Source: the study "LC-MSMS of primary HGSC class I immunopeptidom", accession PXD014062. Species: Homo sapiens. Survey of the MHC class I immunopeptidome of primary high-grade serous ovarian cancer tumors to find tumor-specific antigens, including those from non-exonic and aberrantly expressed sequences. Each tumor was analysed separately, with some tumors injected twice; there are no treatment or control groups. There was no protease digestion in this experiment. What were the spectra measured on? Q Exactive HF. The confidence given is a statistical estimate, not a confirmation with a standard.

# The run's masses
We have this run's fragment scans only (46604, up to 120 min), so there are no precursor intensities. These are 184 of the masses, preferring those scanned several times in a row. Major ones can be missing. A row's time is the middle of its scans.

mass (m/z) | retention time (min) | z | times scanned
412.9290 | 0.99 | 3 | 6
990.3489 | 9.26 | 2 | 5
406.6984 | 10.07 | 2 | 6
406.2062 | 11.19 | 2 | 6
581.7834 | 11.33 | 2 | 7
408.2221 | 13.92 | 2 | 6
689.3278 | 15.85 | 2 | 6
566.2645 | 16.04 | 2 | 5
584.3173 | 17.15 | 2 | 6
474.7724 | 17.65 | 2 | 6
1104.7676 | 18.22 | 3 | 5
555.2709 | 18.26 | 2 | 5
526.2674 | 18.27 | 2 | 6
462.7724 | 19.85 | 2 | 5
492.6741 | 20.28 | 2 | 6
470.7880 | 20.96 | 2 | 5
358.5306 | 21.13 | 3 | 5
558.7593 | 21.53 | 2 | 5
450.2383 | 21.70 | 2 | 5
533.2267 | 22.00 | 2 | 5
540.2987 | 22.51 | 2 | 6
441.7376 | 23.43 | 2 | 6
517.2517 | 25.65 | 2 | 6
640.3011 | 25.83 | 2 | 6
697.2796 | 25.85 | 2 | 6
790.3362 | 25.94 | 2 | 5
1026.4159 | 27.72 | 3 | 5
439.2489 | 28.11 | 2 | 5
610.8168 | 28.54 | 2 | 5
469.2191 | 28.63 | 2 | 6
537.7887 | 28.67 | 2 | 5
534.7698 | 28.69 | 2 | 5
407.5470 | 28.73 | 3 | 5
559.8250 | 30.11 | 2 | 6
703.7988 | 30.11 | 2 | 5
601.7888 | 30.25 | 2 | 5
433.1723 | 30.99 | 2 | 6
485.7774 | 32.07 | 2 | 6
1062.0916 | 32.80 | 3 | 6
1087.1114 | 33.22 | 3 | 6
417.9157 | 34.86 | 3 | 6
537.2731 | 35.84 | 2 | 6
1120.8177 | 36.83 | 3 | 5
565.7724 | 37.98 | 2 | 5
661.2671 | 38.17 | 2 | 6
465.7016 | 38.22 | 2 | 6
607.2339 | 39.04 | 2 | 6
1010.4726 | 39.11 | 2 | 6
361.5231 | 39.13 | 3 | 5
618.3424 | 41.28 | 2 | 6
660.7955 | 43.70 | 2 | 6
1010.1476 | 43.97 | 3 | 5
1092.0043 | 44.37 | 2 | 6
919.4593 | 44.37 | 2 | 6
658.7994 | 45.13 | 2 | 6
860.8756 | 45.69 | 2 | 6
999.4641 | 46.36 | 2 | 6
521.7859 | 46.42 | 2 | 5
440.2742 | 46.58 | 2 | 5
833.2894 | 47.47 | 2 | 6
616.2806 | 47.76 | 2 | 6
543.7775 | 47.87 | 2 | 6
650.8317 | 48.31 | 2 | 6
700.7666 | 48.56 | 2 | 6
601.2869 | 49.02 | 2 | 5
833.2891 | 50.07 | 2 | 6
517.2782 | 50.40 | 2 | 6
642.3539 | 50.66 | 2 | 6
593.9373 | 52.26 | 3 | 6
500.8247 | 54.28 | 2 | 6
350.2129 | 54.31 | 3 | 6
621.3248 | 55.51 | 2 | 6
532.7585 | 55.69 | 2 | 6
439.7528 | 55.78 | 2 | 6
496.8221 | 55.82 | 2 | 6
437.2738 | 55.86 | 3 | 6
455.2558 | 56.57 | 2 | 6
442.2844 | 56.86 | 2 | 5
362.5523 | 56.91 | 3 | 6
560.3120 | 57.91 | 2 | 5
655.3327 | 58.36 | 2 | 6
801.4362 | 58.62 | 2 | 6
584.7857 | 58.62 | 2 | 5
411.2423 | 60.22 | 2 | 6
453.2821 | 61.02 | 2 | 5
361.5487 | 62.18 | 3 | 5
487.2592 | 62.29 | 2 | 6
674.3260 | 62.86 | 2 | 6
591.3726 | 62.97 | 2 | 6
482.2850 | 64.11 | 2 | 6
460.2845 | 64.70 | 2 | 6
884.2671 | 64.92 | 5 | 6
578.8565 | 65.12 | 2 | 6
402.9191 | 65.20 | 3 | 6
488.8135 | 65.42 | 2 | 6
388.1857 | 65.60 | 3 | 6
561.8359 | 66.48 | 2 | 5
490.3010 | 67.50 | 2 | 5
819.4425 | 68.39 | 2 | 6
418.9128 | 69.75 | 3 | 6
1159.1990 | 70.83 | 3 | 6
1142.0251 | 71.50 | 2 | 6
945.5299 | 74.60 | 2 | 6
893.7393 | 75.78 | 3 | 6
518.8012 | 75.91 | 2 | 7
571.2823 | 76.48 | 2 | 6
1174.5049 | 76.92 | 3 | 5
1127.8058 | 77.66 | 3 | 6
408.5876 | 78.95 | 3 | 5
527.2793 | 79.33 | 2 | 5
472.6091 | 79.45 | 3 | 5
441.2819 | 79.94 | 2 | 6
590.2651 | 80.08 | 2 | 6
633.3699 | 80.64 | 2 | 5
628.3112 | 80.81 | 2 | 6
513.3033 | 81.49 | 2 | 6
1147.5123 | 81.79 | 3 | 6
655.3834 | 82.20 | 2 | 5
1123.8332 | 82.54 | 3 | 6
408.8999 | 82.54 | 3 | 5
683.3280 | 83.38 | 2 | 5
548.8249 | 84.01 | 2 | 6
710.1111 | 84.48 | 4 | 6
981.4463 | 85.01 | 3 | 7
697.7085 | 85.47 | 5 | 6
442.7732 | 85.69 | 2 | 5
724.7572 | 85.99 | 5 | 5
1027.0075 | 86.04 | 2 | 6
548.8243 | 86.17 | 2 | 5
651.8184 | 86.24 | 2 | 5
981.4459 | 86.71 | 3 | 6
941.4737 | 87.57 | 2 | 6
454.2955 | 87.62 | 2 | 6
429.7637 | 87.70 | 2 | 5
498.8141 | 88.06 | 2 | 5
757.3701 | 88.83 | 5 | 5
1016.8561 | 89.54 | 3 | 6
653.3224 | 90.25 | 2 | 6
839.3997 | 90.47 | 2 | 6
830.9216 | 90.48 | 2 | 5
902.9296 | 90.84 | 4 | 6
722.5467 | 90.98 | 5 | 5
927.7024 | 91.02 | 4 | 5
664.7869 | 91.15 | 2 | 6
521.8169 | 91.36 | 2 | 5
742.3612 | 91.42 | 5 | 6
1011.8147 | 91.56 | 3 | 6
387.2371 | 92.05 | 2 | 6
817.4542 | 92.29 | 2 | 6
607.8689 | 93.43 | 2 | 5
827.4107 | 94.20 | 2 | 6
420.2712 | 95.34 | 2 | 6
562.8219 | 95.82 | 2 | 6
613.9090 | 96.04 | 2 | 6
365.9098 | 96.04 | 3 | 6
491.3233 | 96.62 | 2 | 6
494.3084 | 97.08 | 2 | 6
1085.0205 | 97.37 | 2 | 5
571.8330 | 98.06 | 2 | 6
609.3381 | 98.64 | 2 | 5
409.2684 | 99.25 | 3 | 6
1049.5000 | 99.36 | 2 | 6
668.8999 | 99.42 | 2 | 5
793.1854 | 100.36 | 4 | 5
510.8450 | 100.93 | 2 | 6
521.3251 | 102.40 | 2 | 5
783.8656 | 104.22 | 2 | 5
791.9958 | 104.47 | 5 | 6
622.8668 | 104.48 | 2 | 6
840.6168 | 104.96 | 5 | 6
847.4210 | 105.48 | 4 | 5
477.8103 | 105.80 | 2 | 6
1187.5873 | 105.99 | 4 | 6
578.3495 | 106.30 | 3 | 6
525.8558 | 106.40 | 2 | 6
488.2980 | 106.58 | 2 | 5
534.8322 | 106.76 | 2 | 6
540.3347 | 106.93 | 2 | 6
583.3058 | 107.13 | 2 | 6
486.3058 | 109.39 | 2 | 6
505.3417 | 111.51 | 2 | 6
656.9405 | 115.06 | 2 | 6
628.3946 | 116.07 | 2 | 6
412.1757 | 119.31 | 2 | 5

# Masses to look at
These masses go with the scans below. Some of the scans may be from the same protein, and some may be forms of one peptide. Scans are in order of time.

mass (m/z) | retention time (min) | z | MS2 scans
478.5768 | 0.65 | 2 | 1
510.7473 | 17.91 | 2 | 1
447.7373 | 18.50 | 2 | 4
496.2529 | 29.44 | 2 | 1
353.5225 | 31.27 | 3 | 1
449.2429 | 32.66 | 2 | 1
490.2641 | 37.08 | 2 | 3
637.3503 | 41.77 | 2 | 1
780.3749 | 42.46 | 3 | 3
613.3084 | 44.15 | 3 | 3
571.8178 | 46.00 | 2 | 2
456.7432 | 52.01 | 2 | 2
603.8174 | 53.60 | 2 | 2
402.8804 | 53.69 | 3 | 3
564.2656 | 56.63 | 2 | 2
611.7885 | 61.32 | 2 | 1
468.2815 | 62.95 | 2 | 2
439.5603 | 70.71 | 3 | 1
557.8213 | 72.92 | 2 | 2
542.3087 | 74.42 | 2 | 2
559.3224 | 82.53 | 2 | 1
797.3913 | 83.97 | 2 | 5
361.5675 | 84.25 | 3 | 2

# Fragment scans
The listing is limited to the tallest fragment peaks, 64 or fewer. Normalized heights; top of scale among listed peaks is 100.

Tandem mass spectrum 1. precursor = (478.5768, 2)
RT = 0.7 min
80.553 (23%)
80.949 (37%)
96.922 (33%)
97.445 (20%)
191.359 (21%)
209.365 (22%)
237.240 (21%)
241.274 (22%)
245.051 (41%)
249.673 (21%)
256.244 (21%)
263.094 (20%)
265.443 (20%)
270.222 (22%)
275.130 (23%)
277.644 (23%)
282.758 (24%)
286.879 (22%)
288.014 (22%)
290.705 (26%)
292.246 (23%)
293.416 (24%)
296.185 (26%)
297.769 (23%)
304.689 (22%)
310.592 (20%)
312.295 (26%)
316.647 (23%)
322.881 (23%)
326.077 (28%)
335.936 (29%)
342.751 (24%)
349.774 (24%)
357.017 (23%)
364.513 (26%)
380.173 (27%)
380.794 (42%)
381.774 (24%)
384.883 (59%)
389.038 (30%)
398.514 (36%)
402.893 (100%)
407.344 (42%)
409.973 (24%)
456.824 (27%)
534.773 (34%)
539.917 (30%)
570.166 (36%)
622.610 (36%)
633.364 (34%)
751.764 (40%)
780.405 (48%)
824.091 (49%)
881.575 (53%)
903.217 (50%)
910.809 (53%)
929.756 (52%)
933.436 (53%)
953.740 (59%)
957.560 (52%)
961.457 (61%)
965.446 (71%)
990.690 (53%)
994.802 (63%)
Peptide matches: not identified

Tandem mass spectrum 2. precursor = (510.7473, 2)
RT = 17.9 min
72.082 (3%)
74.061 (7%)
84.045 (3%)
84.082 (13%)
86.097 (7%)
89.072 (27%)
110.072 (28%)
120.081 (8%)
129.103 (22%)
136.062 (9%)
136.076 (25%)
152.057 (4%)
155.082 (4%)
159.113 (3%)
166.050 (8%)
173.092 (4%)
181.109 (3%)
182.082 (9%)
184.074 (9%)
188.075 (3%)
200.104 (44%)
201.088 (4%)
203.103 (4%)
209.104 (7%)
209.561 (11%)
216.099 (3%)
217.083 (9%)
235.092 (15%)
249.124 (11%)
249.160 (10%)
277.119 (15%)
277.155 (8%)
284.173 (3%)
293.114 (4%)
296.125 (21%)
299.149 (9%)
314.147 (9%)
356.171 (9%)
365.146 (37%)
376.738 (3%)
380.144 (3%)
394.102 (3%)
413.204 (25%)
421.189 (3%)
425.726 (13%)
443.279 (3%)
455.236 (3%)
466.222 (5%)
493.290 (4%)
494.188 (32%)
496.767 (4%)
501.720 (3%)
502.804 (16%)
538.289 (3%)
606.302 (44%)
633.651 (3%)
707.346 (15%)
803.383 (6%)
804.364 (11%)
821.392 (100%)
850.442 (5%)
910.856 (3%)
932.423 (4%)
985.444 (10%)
Peptide matches:
1) AQNTPRGNY [99%]
From: Protein virilizer homolog (VIRMA, Q69YN4)
Peak assignments:
74.061,immonium T
84.045,immonium Q-17
136.076,immonium Y
182.082,y1
200.104,b2
296.125,y2
314.147,b3
466.222,y8-18^2+
606.302,y5
707.346,y6
803.383,y7-18
804.364,y7-17
821.392,y7
932.423,y8-17

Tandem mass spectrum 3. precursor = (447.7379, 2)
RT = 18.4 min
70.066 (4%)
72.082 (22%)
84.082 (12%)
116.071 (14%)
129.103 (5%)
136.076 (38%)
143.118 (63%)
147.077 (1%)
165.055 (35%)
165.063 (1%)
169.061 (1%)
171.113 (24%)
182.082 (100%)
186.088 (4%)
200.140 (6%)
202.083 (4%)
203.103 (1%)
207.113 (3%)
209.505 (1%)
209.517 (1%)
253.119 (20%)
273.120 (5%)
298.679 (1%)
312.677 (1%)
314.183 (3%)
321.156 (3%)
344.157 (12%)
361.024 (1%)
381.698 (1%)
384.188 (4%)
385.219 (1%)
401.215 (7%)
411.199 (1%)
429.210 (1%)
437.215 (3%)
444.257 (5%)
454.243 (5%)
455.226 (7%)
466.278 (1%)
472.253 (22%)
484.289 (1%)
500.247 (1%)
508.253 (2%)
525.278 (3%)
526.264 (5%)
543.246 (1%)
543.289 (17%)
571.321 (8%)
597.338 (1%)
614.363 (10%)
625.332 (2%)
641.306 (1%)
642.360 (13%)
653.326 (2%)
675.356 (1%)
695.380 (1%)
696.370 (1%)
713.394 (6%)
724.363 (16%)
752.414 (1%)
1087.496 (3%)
Peptide matches:
1) AVAKNSAAY [99%]
From: BAR/IMD domain-containing adapter protein 2 (BAIAP2, Q9UQB8)
Peak assignments:
72.082,immonium V
84.082,immonium K-17
136.076,immonium Y
143.118,a2
171.113,b2
182.082,y1
200.140,int AK
202.083,int NS
253.119,y2
273.120,int NSA
312.677,b7-18^2+
314.183,int AKN
344.157,int NSAA
401.215,int AKNS
466.278,b5-18
484.289,b5
571.321,b6
614.363,a7
625.332,b7-17
642.360,b7
653.326,y6
695.380,b8-18
696.370,b8-17
713.394,b8
724.363,y7

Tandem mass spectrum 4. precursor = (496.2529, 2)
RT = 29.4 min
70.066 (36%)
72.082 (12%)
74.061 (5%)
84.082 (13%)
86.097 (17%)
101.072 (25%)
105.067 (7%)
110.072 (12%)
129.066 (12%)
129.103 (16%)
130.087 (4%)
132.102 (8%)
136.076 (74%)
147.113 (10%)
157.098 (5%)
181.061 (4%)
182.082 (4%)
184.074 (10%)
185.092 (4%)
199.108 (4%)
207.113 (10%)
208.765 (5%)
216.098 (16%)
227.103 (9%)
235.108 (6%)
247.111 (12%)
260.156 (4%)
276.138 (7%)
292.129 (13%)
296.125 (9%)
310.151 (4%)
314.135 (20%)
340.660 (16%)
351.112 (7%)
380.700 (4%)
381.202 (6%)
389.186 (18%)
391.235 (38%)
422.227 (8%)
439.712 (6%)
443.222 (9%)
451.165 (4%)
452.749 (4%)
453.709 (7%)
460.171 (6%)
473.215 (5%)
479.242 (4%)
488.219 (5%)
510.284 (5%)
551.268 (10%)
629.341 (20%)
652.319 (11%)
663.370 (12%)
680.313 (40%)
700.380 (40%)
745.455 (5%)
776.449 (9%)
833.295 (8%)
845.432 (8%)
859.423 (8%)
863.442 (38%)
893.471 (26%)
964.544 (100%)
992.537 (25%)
Peptide matches:
1) GAYATHPFK [99%]
From: Nuclear receptor coactivator 7 (NCOA7, Q8NI08)
Peak assignments:
70.066,immonium P
74.061,immonium T
84.082,immonium K-17
101.072,a2
110.072,immonium H
129.066,b2
129.103,y1-18
130.087,y1-17
136.076,immonium Y
147.113,y1
207.113,int AY-28
235.108,int AY
292.129,b3
310.151,int ATH
340.660,b7-18^2+
391.235,y3
473.215,int YATH
510.284,y4-18
629.341,y5
680.313,b7-18
700.380,y6
845.432,y7-18
863.442,y7

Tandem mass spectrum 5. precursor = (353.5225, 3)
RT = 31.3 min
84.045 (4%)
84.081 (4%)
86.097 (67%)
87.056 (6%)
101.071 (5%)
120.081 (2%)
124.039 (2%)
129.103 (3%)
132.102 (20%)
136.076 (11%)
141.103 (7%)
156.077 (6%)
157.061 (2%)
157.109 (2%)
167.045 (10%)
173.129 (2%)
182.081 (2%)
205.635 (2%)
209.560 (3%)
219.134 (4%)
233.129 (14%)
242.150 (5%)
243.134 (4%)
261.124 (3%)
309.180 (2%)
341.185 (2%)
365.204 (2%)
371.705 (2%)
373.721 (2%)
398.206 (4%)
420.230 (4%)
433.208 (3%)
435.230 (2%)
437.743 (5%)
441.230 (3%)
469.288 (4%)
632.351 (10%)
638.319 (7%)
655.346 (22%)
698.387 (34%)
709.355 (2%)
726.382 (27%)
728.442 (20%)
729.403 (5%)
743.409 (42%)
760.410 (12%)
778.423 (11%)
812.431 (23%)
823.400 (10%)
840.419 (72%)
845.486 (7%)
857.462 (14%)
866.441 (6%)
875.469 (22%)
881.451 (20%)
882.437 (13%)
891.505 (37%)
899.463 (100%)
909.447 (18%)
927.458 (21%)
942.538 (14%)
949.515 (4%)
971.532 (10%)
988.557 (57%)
Peptide matches:
1) RPRMNANSL [99%]
From: Cryptochrome-2 (CRY2, Q49AN0) (or a close relative)
Peak assignments:
86.097,immonium L/I
87.056,immonium N
132.102,y1
205.635,b3^2+
219.134,y2
638.319,b5-17
655.346,b5
698.387,a6
709.355,b6-17
726.382,b6
812.431,a7
823.400,b7-17
840.419,b7
899.463,a8
909.447,b8-18
927.458,b8

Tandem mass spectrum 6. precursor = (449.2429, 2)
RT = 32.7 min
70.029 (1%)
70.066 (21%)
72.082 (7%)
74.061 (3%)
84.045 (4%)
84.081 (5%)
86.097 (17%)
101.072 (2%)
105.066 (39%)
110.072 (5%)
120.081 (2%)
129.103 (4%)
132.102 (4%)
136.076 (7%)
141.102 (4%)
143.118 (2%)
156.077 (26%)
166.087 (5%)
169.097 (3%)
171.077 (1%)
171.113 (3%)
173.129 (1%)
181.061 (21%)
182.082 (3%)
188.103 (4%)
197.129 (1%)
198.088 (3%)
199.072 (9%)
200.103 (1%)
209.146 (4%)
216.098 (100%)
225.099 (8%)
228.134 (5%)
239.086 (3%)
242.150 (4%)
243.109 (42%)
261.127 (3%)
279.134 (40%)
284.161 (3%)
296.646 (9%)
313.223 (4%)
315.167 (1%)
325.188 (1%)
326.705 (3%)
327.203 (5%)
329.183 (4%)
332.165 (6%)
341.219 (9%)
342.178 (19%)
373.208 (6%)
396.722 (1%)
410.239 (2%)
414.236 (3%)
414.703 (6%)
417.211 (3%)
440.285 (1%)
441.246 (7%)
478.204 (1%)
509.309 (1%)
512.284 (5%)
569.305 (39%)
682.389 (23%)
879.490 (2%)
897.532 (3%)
Peptide matches:
1) SQIGAVVSH [99%]
From: Pyridoxine-5'-phosphate oxidase (PNPO, Q9NVS9)
Peak assignments:
72.082,immonium V
84.045,immonium Q-17
86.097,immonium L/I
101.072,immonium Q
110.072,immonium H
143.118,int IG-28
156.077,y1
171.113,int IG
188.103,a2
198.088,b2-18
199.072,b2-17
216.098,b2
225.099,y2-18
228.134,int GAV
242.150,int QI
243.109,y2
327.203,int GAVV
329.183,b3
341.219,int IGAV
342.178,y3
396.722,y8-18^2+
441.246,y4
512.284,y5
569.305,y6
682.389,y7

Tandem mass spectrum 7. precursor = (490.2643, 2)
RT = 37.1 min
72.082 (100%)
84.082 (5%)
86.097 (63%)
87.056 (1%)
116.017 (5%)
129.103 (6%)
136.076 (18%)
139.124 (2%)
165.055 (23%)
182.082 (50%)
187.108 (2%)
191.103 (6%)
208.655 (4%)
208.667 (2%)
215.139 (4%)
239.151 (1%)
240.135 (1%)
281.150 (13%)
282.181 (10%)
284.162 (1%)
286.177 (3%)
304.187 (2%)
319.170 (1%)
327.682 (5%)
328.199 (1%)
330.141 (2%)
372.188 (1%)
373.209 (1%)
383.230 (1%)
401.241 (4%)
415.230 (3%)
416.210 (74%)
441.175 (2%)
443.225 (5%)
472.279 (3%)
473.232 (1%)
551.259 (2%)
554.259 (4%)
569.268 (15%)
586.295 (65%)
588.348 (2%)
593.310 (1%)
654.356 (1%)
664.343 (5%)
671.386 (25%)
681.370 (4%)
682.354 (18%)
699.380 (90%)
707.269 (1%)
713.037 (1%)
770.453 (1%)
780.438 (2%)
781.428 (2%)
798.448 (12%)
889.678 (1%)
Peptide matches:
1) KQASGNIVY [99%]
From: Gamma-interferon-inducible protein 16 (IFI16, Q16666)
Peak assignments:
72.082,immonium V
84.082,immonium K-17
86.097,immonium L/I
87.056,immonium N
136.076,immonium Y
182.082,y1
239.151,b2-18
240.135,b2-17
281.150,y2
328.199,b3
330.141,int ASGN
372.188,int SGNI
415.230,b4
569.268,b6-17
586.295,b6
671.386,a7
681.370,b7-18
682.354,b7-17
699.380,b7
770.453,a8
780.438,b8-18
781.428,b8-17
798.448,b8

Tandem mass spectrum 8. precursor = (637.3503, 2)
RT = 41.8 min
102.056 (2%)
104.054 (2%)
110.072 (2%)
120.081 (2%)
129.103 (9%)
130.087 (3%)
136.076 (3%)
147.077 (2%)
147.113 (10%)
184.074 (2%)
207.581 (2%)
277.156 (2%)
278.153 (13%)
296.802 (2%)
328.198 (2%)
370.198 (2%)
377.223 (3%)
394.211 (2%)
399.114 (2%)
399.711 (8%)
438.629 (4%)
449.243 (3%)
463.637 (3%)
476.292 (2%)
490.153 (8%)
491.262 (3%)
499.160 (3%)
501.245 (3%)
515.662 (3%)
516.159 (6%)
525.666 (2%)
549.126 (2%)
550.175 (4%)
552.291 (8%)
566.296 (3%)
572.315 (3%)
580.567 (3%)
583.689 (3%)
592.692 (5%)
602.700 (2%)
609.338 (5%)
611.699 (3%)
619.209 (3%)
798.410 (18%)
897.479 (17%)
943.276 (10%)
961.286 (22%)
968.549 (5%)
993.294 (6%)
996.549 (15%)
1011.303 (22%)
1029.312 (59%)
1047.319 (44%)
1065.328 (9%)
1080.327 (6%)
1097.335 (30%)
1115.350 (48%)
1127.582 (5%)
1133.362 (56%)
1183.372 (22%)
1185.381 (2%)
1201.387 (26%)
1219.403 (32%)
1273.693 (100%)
Peptide matches:
1) RTISNPEVVMK [90%]
From: Afadin (AFDN, P55196)
Peak assignments:
102.056,immonium E
104.054,immonium M
129.103,y1-18
130.087,y1-17
147.113,y1
278.153,y2
377.223,y3
399.711,b7^2+
449.243,b8^2+
476.292,y4
572.315,b5
798.410,b7
897.479,b8
968.549,a9
996.549,b9
1127.582,b10
1273.693,p

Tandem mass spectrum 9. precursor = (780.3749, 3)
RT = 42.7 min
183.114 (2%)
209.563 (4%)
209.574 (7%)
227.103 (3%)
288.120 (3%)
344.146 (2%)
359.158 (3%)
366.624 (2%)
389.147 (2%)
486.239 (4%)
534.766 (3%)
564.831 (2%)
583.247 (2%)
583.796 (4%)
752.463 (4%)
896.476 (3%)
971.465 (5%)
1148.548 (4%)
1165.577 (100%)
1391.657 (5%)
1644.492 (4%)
Peptide matches:
1) ISEAAAQYNPEPPPPRTHYSN [60%]
From: Calpain small subunit 1 (CAPNS1, P04632), if the peptide is right
Peak assignments:
183.114,b2-18
227.103,int PE
288.120,int SEA
359.158,int SEAA
486.239,y8^2+
534.766,y9^2+
971.465,y8
1148.548,y10-17
1165.577,y10

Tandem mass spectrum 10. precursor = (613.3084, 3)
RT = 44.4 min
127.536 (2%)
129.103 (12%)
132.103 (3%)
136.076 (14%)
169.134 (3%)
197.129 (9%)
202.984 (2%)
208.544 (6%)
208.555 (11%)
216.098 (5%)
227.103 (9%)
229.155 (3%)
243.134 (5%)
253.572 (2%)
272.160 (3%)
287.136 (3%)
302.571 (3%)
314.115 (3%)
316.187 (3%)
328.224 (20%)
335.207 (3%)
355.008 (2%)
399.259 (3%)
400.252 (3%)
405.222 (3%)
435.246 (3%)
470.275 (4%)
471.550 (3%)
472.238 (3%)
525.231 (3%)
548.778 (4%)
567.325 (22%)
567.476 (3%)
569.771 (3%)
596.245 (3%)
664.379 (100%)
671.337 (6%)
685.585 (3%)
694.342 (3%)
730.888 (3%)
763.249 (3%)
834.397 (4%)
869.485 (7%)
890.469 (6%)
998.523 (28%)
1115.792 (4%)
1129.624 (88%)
Peptide matches:
1) ISEAAAQYNPEPPPPRT [90%]
From: Calpain small subunit 1 (CAPNS1, P04632)
Peak assignments:
136.076,immonium Y
470.275,y4
472.238,b5
567.325,y5
664.379,y6
671.337,b7
834.397,b8
890.469,y8

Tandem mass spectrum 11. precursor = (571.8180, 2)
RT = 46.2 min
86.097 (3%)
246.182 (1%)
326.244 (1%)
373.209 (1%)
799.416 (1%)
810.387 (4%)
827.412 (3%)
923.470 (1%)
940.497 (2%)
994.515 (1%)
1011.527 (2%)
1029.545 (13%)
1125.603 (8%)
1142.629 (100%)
Peptide matches:
1) RQREQEIAL [90%]
From: GRB10-interacting GYF protein 2 (GIGYF2, Q6Y7W6)
Peak assignments:
86.097,immonium L/I
799.416,a6
810.387,b6-17
827.412,b6
923.470,b7-17
940.497,b7
994.515,b8-17
1011.527,b8
1142.629,p

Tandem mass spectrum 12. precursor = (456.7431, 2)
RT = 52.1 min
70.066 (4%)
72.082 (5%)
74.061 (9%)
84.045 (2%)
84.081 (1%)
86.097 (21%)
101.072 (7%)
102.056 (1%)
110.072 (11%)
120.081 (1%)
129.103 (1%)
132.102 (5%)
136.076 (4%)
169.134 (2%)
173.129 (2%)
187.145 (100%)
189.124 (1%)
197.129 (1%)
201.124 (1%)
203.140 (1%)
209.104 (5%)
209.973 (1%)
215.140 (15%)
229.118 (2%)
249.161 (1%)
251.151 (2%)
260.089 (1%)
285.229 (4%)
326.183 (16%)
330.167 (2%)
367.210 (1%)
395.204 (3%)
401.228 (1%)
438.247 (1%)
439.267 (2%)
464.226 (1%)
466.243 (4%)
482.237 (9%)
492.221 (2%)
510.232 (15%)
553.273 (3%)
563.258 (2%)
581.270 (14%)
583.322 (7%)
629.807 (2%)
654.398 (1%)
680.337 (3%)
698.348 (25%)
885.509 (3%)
Peptide matches:
1) TLDGSLHAV [99%]
From: Serine/threonine-protein kinase/endoribonuclease IRE1 (ERN1, O75460)
Peak assignments:
72.082,immonium V
74.061,a1
86.097,immonium L/I
110.072,immonium H
173.129,int SL-28
187.145,a2
189.124,y2
197.129,b2-18
201.124,int SL
209.104,int HA
215.140,b2
229.118,int LD
251.151,int LH
260.089,int DGS
326.183,y3
330.167,b3
395.204,int GSLH
439.267,y4
583.322,y6
680.337,y7-18
698.348,y7

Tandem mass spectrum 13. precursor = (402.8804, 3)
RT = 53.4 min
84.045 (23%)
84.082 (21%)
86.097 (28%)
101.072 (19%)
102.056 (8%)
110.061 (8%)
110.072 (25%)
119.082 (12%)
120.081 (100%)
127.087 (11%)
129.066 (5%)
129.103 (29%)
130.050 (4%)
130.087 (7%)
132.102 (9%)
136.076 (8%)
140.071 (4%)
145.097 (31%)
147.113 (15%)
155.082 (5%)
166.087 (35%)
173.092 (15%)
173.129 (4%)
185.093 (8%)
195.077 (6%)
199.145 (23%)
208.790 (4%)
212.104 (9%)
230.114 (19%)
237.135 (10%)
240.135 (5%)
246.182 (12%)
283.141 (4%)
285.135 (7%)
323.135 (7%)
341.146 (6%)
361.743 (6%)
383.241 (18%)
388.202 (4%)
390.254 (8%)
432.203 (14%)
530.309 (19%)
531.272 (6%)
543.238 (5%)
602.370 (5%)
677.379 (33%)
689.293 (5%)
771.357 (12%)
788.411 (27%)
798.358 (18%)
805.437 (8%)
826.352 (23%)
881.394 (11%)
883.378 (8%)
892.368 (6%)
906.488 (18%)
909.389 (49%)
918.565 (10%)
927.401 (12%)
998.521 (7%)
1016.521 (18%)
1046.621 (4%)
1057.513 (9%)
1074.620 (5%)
Peptide matches:
1) ATQTQFFHVK [99%]
From: Gamma-interferon-inducible protein 16 (IFI16, Q16666) (or a close relative)
Peak assignments:
84.045,immonium Q-17
84.082,immonium K-17
101.072,immonium Q
110.072,immonium H
120.081,immonium F
129.103,y1-18
130.087,y1-17
145.097,a2
147.113,y1
155.082,b2-18
173.092,b2
246.182,y2
283.141,b3-18
383.241,y3
432.203,int FFH
530.309,y4
531.272,int FFHV
677.379,y5
788.411,y6-17
805.437,y6
906.488,y7

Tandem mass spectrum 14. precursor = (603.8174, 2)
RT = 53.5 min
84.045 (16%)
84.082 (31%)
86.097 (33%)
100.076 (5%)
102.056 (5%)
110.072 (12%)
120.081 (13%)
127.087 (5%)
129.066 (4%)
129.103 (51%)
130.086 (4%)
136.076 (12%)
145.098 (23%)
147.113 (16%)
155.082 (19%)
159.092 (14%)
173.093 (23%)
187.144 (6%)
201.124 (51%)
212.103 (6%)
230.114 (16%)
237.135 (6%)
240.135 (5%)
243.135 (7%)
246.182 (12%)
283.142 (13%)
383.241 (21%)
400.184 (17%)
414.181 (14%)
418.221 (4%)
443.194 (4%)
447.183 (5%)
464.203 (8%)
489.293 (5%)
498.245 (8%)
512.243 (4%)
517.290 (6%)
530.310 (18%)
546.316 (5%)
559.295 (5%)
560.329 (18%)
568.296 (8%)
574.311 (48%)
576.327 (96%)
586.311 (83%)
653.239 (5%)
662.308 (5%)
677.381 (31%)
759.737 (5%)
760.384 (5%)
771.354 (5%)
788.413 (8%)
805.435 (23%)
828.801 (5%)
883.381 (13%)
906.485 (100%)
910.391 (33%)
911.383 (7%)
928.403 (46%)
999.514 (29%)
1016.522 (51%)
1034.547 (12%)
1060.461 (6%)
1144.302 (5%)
Same neutral mass as scan 13, at another charge and at about the same time. Recurring here: scan 13's b2, y1, y2, y3, y4, y5, y6 and y7.
Peptide matches:
1) ATQTQFFHVK [99%]
From: Gamma-interferon-inducible protein 16 (IFI16, Q16666) (or a close relative)
Peak assignments:
84.045,immonium Q-17
84.082,immonium K-17
110.072,immonium H
120.081,immonium F
129.103,y1-18
130.086,y1-17
145.098,a2
147.113,y1
155.082,b2-18
173.093,b2
246.182,y2
283.142,b3-18
383.241,y3
512.243,b5-18
530.310,y4
559.295,y9-18^2+
568.296,y9^2+
677.381,y5
788.413,y6-17
805.435,y6
906.485,y7
1034.547,y8

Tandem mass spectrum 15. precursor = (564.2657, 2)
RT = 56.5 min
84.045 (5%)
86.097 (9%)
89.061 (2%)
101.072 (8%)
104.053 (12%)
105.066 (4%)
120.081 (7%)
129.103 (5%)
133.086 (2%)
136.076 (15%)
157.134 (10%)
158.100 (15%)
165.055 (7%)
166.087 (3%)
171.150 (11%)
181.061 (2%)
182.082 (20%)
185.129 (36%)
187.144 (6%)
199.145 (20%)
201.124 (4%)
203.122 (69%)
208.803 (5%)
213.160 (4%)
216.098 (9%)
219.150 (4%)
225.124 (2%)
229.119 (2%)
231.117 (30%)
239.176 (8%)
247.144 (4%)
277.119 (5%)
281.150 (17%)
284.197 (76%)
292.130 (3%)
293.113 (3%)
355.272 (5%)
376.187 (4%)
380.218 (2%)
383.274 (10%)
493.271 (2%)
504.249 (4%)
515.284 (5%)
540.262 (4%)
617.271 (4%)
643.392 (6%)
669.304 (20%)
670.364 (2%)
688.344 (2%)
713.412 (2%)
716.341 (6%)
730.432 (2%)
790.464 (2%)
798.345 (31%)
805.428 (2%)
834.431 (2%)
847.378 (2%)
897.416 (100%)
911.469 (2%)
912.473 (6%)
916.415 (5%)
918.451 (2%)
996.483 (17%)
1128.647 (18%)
Peptide matches:
1) MVVEERCVY [99%]
From: PRELI domain-containing protein 1, mitochondrial (PRELID1, Q9Y255)
Peak assignments:
84.045,immonium E-18
104.053,immonium M
136.076,immonium Y
171.150,int VV-28
182.082,y1
199.145,int VV
201.124,int VE-28
203.122,a2
229.119,int VE
231.117,b2
281.150,y2
540.262,y4
669.304,y5
798.345,y6
847.378,b7
897.416,y7
996.483,y8

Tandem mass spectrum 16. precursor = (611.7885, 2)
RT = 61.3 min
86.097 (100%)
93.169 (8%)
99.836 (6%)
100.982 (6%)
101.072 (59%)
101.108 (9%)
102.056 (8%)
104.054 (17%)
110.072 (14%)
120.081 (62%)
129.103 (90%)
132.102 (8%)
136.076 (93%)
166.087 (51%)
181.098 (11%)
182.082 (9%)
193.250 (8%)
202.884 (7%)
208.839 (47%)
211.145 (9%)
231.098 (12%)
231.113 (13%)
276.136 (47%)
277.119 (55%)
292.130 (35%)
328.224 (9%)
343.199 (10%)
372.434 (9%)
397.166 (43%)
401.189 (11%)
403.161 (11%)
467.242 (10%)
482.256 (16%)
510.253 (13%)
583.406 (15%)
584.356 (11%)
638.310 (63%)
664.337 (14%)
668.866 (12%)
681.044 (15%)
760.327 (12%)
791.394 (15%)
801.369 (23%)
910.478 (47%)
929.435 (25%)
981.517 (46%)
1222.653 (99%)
Peptide matches:
1) MQHLQYQQF [99%]
From: GRB10-interacting GYF protein 2 (GIGYF2, Q6Y7W6)
Peak assignments:
86.097,immonium L/I
101.072,immonium Q
104.054,immonium M
110.072,immonium H
120.081,immonium F
136.076,immonium Y
166.087,y1
276.136,y2-18
277.119,y2-17
292.130,int QY
397.166,b3
401.189,b6^2+
482.256,a4
510.253,b4
638.310,b5
801.369,b6
929.435,b7

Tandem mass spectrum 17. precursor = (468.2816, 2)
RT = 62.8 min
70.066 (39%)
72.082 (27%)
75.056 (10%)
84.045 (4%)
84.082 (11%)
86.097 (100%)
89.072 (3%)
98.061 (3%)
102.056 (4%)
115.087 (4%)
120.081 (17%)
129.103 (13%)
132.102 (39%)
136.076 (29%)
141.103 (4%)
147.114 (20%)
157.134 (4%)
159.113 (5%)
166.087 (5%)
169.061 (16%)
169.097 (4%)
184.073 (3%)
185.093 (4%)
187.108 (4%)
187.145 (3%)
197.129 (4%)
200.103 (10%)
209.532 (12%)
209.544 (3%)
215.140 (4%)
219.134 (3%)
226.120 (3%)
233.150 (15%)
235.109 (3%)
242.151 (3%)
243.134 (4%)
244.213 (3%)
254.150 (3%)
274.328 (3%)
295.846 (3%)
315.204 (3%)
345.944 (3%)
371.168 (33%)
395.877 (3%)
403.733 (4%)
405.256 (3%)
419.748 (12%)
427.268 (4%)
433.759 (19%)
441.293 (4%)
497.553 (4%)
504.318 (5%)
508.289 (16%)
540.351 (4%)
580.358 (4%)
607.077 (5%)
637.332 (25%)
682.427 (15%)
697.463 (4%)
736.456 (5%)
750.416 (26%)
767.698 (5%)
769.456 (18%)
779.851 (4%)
Peptide matches:
1) AQKVIYTL [80%]
From: Regulator of G-protein signaling 1 (RGS1, Q08116), if the peptide is right
Peak assignments:
72.082,immonium V
84.045,immonium Q-17
84.082,immonium K-17
86.097,immonium L/I
132.102,y1
136.076,immonium Y
200.103,b2
215.140,y2-18
233.150,y2
427.268,b4
504.318,int KVIY
540.351,b5
736.456,y6

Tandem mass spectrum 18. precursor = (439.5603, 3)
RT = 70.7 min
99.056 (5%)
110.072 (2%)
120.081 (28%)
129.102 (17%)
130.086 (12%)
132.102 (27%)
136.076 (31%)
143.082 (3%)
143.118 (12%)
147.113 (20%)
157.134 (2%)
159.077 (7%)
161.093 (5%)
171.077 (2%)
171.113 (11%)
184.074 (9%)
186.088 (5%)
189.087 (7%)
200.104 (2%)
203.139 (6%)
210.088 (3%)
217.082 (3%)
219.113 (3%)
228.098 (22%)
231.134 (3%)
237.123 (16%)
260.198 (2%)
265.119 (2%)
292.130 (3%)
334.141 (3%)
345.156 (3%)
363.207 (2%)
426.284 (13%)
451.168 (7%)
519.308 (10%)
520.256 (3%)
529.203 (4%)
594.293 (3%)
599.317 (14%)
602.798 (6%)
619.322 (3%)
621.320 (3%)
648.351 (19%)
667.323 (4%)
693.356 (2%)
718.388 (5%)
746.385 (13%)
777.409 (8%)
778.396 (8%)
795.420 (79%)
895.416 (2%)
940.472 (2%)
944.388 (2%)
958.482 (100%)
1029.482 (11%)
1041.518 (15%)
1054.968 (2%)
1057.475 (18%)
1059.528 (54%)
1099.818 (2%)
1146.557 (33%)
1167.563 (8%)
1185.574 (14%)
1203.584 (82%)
Peptide matches:
1) IGSTYFERCLK [99%]
From: NEDD8-conjugating enzyme Ubc12 (UBE2M, P61081)
Peak assignments:
120.081,immonium F
129.102,y1-18
130.086,y1-17
136.076,immonium Y
143.118,a2
147.113,y1
161.093,int ST-28
171.077,int ST-18
171.113,b2
189.087,int ST
237.123,int TY-28
260.198,y2
265.119,int TY
363.207,y3
519.308,y4
648.351,y5
777.409,y6-18
778.396,y6-17
795.420,y6
940.472,y7-18
958.482,y7
1029.482,a9
1041.518,y8-18
1057.475,b9
1059.528,y8
1146.557,y9
1185.574,y10-18
1203.584,y10

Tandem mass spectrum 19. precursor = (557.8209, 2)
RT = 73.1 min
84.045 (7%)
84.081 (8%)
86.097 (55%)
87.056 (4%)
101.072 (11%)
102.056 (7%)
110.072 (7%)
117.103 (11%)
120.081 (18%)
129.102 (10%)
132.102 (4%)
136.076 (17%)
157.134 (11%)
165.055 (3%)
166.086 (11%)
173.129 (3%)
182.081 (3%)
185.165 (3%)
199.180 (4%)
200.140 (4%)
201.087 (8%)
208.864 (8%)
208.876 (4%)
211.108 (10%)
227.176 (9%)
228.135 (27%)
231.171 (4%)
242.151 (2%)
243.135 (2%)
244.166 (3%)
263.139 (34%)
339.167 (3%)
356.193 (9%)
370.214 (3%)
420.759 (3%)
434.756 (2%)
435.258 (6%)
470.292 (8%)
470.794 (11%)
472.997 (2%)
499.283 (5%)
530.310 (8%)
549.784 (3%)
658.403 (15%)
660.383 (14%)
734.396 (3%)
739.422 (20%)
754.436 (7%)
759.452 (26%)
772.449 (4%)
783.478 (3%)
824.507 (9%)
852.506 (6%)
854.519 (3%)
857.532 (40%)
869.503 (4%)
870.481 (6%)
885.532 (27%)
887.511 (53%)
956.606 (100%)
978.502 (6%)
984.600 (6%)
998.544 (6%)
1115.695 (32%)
Peptide matches:
1) VQQVQRLPF [99%]
From: Proteasome maturation protein (POMP, Q9Y244)
Peak assignments:
84.045,immonium Q-17
86.097,immonium L/I
101.072,immonium Q
120.081,immonium F
166.086,y1
200.140,a2
211.108,b2-17
228.135,b2
263.139,y2
339.167,b3-17
356.193,b3
370.214,b6^2+
660.383,y5
739.422,b6
759.452,y6
824.507,a7
852.506,b7
870.481,y7-17
887.511,y7
998.544,y8-17
Probable co-eluting peptide: RPLYKNIVL, 2+, precursor 558.35. Ions: y1 132.102, y2 231.171, b4 530.310, b5 658.403, b6 772.449, b7 885.532, b8 984.600

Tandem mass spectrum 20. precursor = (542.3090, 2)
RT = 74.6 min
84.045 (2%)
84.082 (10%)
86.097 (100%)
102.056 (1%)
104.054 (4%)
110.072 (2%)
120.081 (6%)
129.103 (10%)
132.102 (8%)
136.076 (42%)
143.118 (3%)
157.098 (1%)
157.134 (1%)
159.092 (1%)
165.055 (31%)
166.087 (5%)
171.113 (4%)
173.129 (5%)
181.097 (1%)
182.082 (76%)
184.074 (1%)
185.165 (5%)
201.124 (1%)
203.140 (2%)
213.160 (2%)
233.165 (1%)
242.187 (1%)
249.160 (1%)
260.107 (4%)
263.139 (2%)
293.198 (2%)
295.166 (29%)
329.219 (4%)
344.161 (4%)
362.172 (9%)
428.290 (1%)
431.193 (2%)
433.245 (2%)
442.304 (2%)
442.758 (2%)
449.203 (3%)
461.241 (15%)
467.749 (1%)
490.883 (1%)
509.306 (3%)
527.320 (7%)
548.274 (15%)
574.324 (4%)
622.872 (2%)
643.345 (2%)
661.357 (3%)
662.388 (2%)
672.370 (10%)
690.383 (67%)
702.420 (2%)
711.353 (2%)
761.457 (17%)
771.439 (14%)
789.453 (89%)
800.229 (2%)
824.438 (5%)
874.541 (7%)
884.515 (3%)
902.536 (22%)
Peptide matches:
1) KLSPTYVLY [99%]
From: Afadin (AFDN, P55196)
Peak assignments:
84.082,immonium K-17
86.097,immonium L/I
136.076,immonium Y
173.129,int LS-28
182.082,y1
185.165,int VL-28
201.124,int LS
213.160,int VL
242.187,b2
263.139,int YV
295.166,y2
329.219,b3
344.161,int PTY-18
362.172,int PTY
449.203,int SPTY
461.241,int PTYV
509.306,b5-18
527.320,b5
574.324,int PTYVL
662.388,a6
672.370,b6-18
690.383,b6
761.457,a7
771.439,b7-18
789.453,b7
874.541,a8
902.536,b8

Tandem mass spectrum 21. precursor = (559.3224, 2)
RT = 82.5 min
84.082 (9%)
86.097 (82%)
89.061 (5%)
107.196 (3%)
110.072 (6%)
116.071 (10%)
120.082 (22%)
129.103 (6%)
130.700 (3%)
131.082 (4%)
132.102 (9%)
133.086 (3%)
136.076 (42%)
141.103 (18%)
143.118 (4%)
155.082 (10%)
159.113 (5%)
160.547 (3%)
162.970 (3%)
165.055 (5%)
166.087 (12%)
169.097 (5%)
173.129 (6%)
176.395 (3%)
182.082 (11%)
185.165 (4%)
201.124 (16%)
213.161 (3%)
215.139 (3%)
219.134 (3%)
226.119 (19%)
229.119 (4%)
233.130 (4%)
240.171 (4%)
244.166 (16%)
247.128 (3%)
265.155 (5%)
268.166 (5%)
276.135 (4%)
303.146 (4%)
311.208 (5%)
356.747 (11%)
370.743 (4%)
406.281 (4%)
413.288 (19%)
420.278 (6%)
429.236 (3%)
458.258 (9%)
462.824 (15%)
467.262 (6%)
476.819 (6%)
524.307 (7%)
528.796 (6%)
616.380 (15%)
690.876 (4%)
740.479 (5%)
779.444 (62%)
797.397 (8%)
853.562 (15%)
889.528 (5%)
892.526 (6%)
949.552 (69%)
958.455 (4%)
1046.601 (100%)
Peptide matches:
1) APGLYQRLSL [99%]
From: Methyltransferase-like protein 27 (METTL27, Q8N6F8)
Peak assignments:
86.097,immonium L/I
132.102,y1
136.076,immonium Y
141.103,a2
155.082,int PG
169.097,b2
201.124,y2-18
219.134,y2
226.119,b3
268.166,int PGL
616.380,y5
779.444,y6
892.526,y7
949.552,y8
1046.601,y9

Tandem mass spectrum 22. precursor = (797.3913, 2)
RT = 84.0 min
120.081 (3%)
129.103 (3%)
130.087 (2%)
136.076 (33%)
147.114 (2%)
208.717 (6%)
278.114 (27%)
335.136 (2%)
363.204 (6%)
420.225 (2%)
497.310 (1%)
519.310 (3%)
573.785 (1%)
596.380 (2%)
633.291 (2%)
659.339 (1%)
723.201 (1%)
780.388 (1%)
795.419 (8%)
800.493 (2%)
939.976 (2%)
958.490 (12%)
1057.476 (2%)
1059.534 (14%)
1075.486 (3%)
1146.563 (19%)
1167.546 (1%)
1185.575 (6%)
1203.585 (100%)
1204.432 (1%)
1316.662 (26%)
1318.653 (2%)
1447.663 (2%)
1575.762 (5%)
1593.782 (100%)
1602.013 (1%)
Relative to scan 18, this peptide measures about 277.11 Da heavier. The peaks in common include scan 18's y1, y3, y4, y6, y7, y8, y9 and y10.
Peptide matches:
1) GGYIGSTYFERCLK [99%]
From: NEDD8-conjugating enzyme Ubc12 (UBE2M, P61081)
Peak assignments:
120.081,immonium F
129.103,y1-18
130.087,y1-17
136.076,immonium Y
147.114,y1
278.114,b3
363.204,y3
519.310,y4
573.785,y9^2+
795.419,y6
958.490,y7
1057.476,b10-18
1059.534,y8
1075.486,b10
1146.563,y9
1185.575,y10-18
1203.585,y10
1316.662,y11
1447.663,b13
1593.782,p

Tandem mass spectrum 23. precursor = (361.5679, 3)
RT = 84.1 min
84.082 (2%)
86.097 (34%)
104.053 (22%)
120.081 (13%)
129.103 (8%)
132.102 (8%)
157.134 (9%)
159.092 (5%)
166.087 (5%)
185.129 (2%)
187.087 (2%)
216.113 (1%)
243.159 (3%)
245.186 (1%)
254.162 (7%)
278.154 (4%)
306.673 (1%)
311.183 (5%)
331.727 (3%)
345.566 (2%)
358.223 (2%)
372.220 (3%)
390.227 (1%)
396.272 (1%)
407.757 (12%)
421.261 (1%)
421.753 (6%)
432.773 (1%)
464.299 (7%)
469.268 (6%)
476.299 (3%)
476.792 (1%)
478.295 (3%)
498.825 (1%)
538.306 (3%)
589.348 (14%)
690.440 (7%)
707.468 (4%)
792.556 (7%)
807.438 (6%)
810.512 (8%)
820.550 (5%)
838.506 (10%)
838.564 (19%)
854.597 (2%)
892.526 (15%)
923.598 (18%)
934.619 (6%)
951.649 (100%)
Peptide matches:
1) MPARRLLLL [98%]
From: Serine/threonine-protein kinase/endoribonuclease IRE1 (ERN1, O75460)
Peak assignments:
86.097,immonium L/I
104.053,immonium M
132.102,y1
245.186,y2
306.673,b5^2+
476.299,b8^2+
707.468,int PARRLL
810.512,a7
838.506,b7
854.597,y7
934.619,y8-17
951.649,y8

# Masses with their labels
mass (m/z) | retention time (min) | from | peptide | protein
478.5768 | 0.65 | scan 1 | unassigned | -
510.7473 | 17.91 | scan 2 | AQNTPRGNY | VIRMA
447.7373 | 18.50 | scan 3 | AVAKNSAAY | BAIAP2
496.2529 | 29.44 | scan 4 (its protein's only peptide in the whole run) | GAYATHPFK | NCOA7 (rests on one peptide)
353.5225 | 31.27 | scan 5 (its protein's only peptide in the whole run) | RPRMNANSL | CRY2 (or a close relative) (rests on one peptide)
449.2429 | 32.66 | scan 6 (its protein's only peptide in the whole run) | SQIGAVVSH | PNPO (rests on one peptide)
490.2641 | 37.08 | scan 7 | KQASGNIVY | IFI16
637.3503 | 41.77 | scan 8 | RTISNPEVVMK | AFDN
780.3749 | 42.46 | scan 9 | ISEAAAQYNPEPPPPRTHYSN (uncertain) | CAPNS1, if the peptide is right
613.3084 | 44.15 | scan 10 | ISEAAAQYNPEPPPPRT | CAPNS1
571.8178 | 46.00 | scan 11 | RQREQEIAL | GIGYF2
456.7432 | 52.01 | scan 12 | TLDGSLHAV | ERN1
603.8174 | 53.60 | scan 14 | ATQTQFFHVK | IFI16 (or a close relative)
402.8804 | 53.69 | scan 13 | ATQTQFFHVK | IFI16 (or a close relative)
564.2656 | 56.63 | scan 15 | MVVEERCVY | PRELID1
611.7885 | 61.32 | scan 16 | MQHLQYQQF | GIGYF2
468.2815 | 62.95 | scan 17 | AQKVIYTL (uncertain) | RGS1, if the peptide is right
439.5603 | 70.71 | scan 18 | IGSTYFERCLK | UBE2M
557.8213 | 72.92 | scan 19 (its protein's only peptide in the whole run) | VQQVQRLPF | POMP (rests on one peptide)
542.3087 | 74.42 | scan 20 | KLSPTYVLY | AFDN
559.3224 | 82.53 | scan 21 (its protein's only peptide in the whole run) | APGLYQRLSL | METTL27 (rests on one peptide)
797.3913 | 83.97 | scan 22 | GGYIGSTYFERCLK | UBE2M
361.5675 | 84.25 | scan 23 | MPARRLLLL | ERN1

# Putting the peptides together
- Scans 7, 13 and 14: 2 peptides of Gamma-interferon-inducible protein 16 (IFI16, Q16666). These scans cover residues 234-243 and 309-317 of its 785 residues. 1 of the peptides could also come from a close relative.
- Scans 8 and 20: 2 peptides of Afadin (AFDN, P55196). These scans cover residues 213-223 and 631-639 of its 1824 residues.
- Scans 11 and 16: 2 peptides of GRB10-interacting GYF protein 2 (GIGYF2, Q6Y7W6). These scans cover residues 622-630 and 796-804 of its 1299 residues.
- Scans 12 and 23: 2 peptides of Serine/threonine-protein kinase/endoribonuclease IRE1 (ERN1, O75460). These scans cover residues 1-9 and 37-45 of its 977 residues.
- Scans 18 and 22: 2 peptides of NEDD8-conjugating enzyme Ubc12 (UBE2M, P61081). These scans cover residues 170-183 of its 183 residues.